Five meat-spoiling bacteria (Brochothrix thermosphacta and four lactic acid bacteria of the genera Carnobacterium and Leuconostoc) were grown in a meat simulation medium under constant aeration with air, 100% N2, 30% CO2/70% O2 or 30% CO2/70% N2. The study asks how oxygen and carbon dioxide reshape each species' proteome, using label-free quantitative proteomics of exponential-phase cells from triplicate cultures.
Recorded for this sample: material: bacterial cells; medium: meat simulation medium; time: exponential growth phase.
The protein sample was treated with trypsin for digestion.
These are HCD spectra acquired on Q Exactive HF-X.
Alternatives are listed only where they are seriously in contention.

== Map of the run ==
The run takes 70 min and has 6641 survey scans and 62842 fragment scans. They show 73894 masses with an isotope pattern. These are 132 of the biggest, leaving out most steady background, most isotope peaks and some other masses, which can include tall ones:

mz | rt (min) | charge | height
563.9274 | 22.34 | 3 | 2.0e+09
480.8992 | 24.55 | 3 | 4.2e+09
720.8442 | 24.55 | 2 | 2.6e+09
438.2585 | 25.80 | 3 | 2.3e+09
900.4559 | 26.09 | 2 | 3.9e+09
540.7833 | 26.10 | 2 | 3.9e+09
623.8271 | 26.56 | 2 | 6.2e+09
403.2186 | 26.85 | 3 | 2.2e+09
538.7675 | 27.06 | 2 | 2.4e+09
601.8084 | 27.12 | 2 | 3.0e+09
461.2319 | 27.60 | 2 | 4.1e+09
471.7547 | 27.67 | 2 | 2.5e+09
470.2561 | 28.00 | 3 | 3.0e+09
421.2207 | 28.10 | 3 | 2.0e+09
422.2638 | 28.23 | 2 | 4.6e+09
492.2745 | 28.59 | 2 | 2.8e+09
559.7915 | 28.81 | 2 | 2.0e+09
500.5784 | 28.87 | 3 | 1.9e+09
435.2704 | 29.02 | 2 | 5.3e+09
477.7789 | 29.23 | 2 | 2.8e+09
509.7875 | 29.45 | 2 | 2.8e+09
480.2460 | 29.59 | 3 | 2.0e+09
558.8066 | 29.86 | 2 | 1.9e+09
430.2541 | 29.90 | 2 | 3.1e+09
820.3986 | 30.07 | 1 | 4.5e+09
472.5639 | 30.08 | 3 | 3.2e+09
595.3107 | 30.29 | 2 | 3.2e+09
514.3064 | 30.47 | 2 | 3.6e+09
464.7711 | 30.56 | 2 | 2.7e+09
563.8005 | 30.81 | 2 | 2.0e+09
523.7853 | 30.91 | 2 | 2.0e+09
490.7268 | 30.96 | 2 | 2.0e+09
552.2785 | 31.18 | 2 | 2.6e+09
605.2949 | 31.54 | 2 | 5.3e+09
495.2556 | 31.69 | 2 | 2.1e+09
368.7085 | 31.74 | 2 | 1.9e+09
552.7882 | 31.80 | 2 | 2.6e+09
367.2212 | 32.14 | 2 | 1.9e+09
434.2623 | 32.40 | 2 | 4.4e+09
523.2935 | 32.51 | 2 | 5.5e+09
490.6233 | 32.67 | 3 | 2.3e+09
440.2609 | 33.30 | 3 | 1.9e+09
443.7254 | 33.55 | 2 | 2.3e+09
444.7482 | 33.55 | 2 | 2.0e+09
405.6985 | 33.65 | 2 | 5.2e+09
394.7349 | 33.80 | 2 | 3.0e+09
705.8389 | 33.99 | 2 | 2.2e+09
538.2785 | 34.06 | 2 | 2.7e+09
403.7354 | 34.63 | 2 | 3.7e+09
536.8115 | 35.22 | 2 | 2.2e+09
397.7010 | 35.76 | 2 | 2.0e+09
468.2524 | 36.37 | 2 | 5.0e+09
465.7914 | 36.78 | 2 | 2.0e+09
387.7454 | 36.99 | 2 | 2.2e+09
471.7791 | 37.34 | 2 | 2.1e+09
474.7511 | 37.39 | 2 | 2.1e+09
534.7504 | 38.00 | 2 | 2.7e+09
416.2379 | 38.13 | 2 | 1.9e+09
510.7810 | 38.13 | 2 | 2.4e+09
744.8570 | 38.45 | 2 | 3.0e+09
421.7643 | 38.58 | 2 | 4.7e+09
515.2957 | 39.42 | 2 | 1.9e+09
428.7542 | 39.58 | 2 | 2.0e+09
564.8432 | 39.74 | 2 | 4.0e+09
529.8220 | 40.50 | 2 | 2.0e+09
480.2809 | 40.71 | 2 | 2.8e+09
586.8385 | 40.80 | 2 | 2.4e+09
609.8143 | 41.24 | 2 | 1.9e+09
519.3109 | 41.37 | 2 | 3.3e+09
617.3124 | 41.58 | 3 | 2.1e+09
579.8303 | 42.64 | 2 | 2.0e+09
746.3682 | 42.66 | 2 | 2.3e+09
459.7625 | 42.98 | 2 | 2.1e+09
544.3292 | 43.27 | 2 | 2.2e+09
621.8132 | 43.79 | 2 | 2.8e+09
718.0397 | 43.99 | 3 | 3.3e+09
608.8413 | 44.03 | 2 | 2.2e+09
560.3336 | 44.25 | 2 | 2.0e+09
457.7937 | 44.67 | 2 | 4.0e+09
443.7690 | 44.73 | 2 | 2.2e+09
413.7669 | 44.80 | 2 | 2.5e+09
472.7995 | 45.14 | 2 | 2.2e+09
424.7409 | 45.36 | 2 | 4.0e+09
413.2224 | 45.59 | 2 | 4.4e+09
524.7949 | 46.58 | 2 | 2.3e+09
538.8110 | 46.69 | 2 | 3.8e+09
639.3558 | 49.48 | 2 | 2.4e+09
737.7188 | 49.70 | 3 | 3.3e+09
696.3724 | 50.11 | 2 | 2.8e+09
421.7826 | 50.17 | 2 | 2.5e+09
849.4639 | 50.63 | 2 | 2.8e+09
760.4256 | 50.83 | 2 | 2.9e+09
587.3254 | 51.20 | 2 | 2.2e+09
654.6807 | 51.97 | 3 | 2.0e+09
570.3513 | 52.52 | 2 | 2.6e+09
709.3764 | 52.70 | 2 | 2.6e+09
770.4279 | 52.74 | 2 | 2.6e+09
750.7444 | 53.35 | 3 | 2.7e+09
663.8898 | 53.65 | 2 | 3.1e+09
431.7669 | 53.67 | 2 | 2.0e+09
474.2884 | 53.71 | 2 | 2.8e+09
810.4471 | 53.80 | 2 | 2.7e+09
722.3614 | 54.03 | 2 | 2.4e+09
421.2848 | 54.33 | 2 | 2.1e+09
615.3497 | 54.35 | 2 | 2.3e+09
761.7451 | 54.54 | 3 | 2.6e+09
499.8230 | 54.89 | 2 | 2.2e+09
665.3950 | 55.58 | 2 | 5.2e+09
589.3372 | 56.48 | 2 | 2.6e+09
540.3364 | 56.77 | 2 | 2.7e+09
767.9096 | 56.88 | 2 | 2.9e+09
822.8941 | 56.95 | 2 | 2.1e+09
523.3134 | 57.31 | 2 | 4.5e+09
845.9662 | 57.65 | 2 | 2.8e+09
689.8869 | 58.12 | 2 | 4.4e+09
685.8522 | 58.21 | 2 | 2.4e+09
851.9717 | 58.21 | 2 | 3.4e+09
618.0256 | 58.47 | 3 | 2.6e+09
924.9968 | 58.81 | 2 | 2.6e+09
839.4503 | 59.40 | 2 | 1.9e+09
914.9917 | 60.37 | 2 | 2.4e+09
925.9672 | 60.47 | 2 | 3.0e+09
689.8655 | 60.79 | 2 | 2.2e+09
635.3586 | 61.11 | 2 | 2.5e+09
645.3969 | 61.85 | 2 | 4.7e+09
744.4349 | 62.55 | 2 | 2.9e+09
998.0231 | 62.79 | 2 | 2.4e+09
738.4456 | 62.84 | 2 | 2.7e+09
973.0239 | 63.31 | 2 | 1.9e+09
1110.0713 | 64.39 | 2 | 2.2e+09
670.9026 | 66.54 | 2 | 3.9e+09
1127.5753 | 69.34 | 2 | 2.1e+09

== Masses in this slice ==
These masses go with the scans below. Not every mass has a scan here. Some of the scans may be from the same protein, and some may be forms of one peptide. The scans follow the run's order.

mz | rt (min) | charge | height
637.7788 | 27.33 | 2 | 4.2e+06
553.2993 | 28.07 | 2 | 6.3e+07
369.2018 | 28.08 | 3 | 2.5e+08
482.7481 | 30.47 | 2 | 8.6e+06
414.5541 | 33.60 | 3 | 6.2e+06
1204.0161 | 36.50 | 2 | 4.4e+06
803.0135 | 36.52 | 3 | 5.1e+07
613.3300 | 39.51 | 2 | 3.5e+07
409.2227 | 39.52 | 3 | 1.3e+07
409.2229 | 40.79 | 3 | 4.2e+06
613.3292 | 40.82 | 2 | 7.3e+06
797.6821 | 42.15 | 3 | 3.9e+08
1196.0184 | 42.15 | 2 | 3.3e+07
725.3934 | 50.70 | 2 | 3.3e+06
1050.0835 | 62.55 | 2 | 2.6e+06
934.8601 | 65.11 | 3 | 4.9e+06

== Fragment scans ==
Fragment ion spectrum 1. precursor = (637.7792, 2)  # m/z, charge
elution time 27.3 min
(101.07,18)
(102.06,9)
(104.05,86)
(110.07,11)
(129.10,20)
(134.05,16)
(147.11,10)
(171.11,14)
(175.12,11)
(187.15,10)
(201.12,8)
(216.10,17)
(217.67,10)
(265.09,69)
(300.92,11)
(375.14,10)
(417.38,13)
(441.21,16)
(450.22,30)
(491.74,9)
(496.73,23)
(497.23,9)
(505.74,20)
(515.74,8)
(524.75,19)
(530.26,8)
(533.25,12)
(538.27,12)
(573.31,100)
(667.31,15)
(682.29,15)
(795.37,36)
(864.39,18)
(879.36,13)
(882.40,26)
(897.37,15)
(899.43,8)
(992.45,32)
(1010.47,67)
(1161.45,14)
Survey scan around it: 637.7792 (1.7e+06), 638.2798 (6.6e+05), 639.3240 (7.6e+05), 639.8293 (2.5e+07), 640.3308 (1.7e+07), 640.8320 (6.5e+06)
Explained peaks:
101.07: imm. Q
102.06: imm. E
104.05: imm. M
110.07: imm. H
134.05: y1
171.11: b2
216.10: SQ internal
265.09: y2
375.14: y3-H2O
496.73: b10-H2O++
497.23: b10-NH3++
505.74: b10++
538.27: b5
667.31: b6
795.37: b8
864.39: b9-H2O
882.40: b9
992.45: b10-H2O
1010.47: b10
1161.45: y11
Interpretation: IGETHEGASQMD
Probability: 0.99

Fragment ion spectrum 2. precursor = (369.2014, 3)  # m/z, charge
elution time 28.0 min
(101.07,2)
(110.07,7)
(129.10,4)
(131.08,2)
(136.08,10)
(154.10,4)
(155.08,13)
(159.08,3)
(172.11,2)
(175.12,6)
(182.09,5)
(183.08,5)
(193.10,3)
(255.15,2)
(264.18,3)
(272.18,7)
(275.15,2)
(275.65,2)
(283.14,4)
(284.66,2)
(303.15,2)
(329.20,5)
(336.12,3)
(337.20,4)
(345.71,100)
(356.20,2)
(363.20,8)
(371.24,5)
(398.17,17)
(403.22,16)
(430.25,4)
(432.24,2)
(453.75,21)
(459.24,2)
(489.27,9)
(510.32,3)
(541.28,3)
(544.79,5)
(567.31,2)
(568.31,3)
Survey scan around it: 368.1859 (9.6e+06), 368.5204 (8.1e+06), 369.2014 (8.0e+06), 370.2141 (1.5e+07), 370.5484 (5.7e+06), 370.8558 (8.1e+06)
Explained peaks:
101.07: a1
136.08: imm. Y
172.11: a2
175.12: y1
182.09: b2-H2O
183.08: b2-NH3
255.15: y2-NH3
264.18: y4++
272.18: y2
283.14: b3-H2O
337.20: y5-NH3++
345.71: y5++
363.20: prec-H2O+++
371.24: y3
398.17: b4-H2O
403.22: y6++
453.75: y7++
489.27: y8++
510.32: y4-NH3
Interpretation: QATDYRVPR
Probability: 0.99

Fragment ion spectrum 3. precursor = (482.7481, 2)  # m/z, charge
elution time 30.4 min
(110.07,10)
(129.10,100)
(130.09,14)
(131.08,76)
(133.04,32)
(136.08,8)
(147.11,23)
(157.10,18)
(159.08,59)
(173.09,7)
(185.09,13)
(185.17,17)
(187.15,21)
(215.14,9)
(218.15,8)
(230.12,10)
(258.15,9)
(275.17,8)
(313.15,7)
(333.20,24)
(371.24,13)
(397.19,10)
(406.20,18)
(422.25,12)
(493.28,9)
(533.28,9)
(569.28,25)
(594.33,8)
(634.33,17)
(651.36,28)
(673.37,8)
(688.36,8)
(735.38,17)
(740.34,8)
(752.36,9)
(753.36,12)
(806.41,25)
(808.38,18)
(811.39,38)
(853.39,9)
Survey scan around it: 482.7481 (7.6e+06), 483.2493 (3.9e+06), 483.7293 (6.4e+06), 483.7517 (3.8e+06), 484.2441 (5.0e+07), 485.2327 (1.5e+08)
Explained peaks:
129.10: y1-H2O
130.09: y1-NH3
131.08: a2
147.11: y1
159.08: b2
230.12: b3
313.15: b4-H2O
333.20: y2
533.28: y4
634.33: y5
735.38: y6
806.41: y7
Interpretation: SAATTAEWK
Probability: 0.99

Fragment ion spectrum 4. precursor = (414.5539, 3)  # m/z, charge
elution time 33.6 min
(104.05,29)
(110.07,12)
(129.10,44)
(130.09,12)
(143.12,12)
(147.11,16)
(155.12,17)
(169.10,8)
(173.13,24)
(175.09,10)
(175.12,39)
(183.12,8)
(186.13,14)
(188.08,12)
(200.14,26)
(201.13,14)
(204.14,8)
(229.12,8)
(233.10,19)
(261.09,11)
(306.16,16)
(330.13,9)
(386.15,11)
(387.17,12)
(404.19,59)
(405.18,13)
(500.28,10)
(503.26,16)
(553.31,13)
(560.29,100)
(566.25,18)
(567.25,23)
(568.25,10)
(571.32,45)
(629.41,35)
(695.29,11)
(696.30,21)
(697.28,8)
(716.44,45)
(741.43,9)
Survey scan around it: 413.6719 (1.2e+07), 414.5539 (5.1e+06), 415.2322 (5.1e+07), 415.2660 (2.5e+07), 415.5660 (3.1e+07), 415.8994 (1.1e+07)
Explained peaks:
104.05: imm. M
110.07: imm. H
130.09: y1-NH3
147.11: y1
200.14: a2
204.14: y2
Interpretation: NIGIM(+15.99)AHVDAGK
Probability: 0.60

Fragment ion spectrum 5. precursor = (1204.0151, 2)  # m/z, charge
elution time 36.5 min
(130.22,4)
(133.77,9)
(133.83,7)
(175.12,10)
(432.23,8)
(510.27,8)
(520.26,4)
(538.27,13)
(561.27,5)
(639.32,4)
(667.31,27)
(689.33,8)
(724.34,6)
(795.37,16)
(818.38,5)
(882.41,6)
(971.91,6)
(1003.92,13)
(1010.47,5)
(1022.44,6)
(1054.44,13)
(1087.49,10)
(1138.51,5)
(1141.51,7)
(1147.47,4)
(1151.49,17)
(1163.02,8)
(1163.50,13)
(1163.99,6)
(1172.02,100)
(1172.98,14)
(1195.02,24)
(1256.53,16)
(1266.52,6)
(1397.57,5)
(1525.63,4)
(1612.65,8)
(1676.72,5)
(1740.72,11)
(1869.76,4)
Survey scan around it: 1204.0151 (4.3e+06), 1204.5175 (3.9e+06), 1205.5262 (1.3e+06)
Relative to scan 1, the neutral mass is about 1132.47 Da heavier. The peaks in common include scan 1's b5, b6, b8, b9 and b10. Shifted by that mass: that scan's y1 to 1266.52 (y9 here), y2 to 1397.57 (y10 here).
Explained peaks:
175.12: y1
432.23: y3
510.27: a5
520.26: b5-H2O
538.27: b5
561.27: y4
639.32: a6
667.31: b6
689.33: y5
724.34: b7
795.37: b8
818.38: y6
882.41: b9
971.91: y16-CH4SO++
1003.92: y16++
1010.47: b10
1022.44: y17-CH4SO++
1054.44: y17++
1087.49: y8-CH4SO
1141.51: b11
1147.47: y19++
1151.49: y8
1172.02: prec-CH4SO++
1195.02: prec-H2O++
1256.53: b12
1266.52: y9
1397.57: y10
1525.63: y11
1612.65: y12
1676.72: y14-CH4SO
1740.72: y14
1869.76: y15
Interpretation: IGETHEGASQMDWM(+15.99)EQEQER
Probability: 0.99

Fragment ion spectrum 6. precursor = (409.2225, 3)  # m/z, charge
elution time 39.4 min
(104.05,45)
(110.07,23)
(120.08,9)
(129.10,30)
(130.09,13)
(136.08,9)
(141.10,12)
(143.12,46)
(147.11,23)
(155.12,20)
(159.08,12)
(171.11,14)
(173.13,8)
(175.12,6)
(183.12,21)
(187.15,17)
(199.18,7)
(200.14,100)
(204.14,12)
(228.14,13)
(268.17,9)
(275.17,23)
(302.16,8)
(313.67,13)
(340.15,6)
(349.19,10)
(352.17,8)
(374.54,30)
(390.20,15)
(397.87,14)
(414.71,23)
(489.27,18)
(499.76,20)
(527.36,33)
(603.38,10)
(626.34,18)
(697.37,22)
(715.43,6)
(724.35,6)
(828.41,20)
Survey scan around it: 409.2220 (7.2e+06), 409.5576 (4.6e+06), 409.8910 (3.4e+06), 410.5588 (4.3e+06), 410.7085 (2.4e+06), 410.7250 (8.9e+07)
Explained peaks:
104.05: imm. M
110.07: imm. H
129.10: y1-H2O
130.09: y1-NH3
143.12: IG-CO internal
147.11: y1
171.11: IG internal
200.14: a2
204.14: y2
228.14: b2
275.17: y3
302.16: GIM internal
313.67: y6++
340.15: MAH internal
349.19: y7++
352.17: HVD internal
390.20: y4
414.71: y8++
489.27: y5
499.76: y10++
626.34: y6
697.37: y7
828.41: y8
Interpretation: NIGIMAHVDAGK
Probability: 0.99

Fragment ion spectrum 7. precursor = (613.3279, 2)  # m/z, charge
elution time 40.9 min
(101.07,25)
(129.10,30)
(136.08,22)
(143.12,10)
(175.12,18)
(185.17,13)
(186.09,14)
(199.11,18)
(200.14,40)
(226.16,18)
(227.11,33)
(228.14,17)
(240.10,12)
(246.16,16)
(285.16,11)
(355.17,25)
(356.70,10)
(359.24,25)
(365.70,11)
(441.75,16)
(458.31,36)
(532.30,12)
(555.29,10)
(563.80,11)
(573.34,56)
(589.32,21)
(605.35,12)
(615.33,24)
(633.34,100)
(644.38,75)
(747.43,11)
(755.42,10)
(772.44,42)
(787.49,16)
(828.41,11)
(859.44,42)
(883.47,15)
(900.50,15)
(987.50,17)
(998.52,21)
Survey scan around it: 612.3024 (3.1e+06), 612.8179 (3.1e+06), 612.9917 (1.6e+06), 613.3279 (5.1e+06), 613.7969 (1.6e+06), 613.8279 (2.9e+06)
Explained peaks:
200.14: a2
228.14: b2
285.16: b3
828.41: y8
998.52: y10
Interpretation: NIGIMAHVDAGK
Probability: 0.90

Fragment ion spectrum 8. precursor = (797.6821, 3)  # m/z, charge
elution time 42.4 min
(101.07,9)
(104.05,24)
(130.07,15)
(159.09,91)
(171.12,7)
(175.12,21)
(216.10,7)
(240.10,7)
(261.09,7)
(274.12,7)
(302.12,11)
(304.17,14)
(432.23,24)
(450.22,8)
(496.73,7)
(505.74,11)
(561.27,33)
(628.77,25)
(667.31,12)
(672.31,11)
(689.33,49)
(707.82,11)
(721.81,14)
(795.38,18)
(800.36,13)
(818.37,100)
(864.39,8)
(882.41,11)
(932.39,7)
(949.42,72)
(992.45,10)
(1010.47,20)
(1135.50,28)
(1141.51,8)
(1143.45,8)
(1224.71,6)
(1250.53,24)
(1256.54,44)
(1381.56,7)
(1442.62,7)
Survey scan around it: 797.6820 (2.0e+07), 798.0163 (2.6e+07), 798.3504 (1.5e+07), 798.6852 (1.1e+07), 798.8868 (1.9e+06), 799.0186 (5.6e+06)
Against scan 5, the neutral mass is about 15.99 Da lighter. Recurring here: scan 5's b10, b11, b12, y1, y3, y4, y5 and y6. Shifted by that mass: that scan's y8 to 1135.50, y9 to 1250.53, y10 to 1381.56.
Explained peaks:
101.07: imm. Q
104.05: imm. M
159.09: imm. W
171.12: b2
175.12: y1
216.10: SQ internal
261.09: ME internal
274.12: DW-CO internal
302.12: DW internal
304.17: y2
432.23: y3
496.73: b10-H2O++
505.74: b10++
561.27: y4
628.77: b12++
667.31: b6
672.31: y5-NH3
689.33: y5
721.81: b13++
795.38: b8
800.36: y6-H2O
818.37: y6
864.39: b9-H2O
882.41: b9
932.39: y7-NH3
949.42: y7
992.45: b10-H2O
1010.47: b10
1135.50: y8
1141.51: b11
1250.53: y9
1256.54: b12
1381.56: y10
1442.62: b13
Interpretation: IGETHEGASQMDWMEQEQER
Probability: 0.99

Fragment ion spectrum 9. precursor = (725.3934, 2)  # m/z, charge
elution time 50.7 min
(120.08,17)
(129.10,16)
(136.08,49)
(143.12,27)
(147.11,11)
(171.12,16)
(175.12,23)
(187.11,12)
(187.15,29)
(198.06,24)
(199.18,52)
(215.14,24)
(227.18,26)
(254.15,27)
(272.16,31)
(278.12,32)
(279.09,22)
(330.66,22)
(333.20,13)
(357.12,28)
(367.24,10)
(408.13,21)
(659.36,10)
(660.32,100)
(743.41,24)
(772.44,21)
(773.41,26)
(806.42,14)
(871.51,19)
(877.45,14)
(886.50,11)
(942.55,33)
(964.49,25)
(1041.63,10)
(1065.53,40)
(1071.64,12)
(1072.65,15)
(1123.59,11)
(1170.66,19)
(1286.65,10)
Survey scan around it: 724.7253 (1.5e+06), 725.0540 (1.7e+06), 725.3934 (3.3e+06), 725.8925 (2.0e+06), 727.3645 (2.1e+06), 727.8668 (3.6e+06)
Relative to scan 3, the neutral mass is about 485.29 Da heavier. Shared peaks include that scan's y1, y2 and y7.
Explained peaks:
129.10: y1-H2O
143.12: a2
147.11: y1
171.12: b2
254.15: b3-H2O
272.16: b3
333.20: y2
367.24: b4-H2O
806.42: y7
877.45: y8
964.49: y9
1065.53: y10
Interpretation: GITITSAATTAEWK
Probability: 0.99

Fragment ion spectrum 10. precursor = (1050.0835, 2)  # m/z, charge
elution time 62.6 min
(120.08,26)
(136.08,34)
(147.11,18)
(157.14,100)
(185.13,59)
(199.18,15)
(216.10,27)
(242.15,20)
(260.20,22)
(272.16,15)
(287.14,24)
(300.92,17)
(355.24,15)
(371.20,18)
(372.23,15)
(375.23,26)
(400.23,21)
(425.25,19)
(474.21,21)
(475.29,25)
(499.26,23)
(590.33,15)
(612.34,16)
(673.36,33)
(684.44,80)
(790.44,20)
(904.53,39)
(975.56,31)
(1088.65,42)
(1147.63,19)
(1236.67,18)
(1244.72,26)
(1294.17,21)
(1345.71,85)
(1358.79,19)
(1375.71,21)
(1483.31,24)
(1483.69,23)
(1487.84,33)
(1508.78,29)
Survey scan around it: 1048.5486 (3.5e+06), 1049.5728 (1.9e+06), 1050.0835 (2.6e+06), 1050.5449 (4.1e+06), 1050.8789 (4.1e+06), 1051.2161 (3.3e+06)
Explained peaks:
136.08: imm. Y
147.11: y1
242.15: b3
260.20: y2
371.20: b4
375.23: y3
425.25: PLVD internal
499.26: b6
612.34: b7
684.44: y6
904.53: y8
975.56: y9
1088.65: y10
1358.79: y13
1487.84: y14
Interpretation: AGLEGALENGVLAGYPLVDIK
Probability: 0.99

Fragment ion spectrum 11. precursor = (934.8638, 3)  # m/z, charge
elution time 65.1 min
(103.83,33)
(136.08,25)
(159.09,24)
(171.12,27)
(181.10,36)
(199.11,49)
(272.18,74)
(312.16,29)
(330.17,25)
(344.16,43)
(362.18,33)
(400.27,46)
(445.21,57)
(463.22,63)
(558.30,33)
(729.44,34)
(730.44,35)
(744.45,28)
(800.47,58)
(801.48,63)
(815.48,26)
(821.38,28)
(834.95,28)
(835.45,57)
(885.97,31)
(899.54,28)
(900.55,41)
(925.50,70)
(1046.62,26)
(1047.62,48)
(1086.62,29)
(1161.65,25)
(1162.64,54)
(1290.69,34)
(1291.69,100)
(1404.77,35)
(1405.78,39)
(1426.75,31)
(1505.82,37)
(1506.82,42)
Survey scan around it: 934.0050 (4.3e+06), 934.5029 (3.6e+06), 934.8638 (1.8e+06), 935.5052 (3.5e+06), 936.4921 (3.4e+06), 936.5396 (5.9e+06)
Explained peaks: nothing assigned
Interpretation: not identified

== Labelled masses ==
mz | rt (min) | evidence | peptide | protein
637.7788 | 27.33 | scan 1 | IGETHEGASQMD | fusA
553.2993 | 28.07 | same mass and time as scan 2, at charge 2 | QATDYRVPR | fusA
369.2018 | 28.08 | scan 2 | QATDYRVPR | fusA
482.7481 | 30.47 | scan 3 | SAATTAEWK | fusA
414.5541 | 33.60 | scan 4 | NIGIM(+15.99)AHVDAGK (uncertain) | fusA, if the peptide is right
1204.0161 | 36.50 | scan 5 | IGETHEGASQMDWM(+15.99)EQEQER | fusA
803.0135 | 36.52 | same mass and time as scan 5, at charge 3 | IGETHEGASQMDWM(+15.99)EQEQER | fusA
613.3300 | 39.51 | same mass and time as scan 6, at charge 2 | NIGIMAHVDAGK | fusA
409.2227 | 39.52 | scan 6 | NIGIMAHVDAGK | fusA
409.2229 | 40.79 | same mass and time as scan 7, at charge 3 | NIGIMAHVDAGK | fusA
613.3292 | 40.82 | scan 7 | NIGIMAHVDAGK | fusA
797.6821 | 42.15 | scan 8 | IGETHEGASQMDWMEQEQER | fusA
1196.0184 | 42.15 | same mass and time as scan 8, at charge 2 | IGETHEGASQMDWMEQEQER | fusA
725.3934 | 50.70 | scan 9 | GITITSAATTAEWK | fusA
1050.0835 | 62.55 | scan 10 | AGLEGALENGVLAGYPLVDIK | a variant or close relative of fusA
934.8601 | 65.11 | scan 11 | unknown | -

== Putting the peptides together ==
- Scans 1, 2, 3, 5, 6, 7, 8, 9 and 10: 7 peptides of Elongation factor G (fusA, A0AAW9K0S9) or of its close relatives. Scan 4 may belong here too.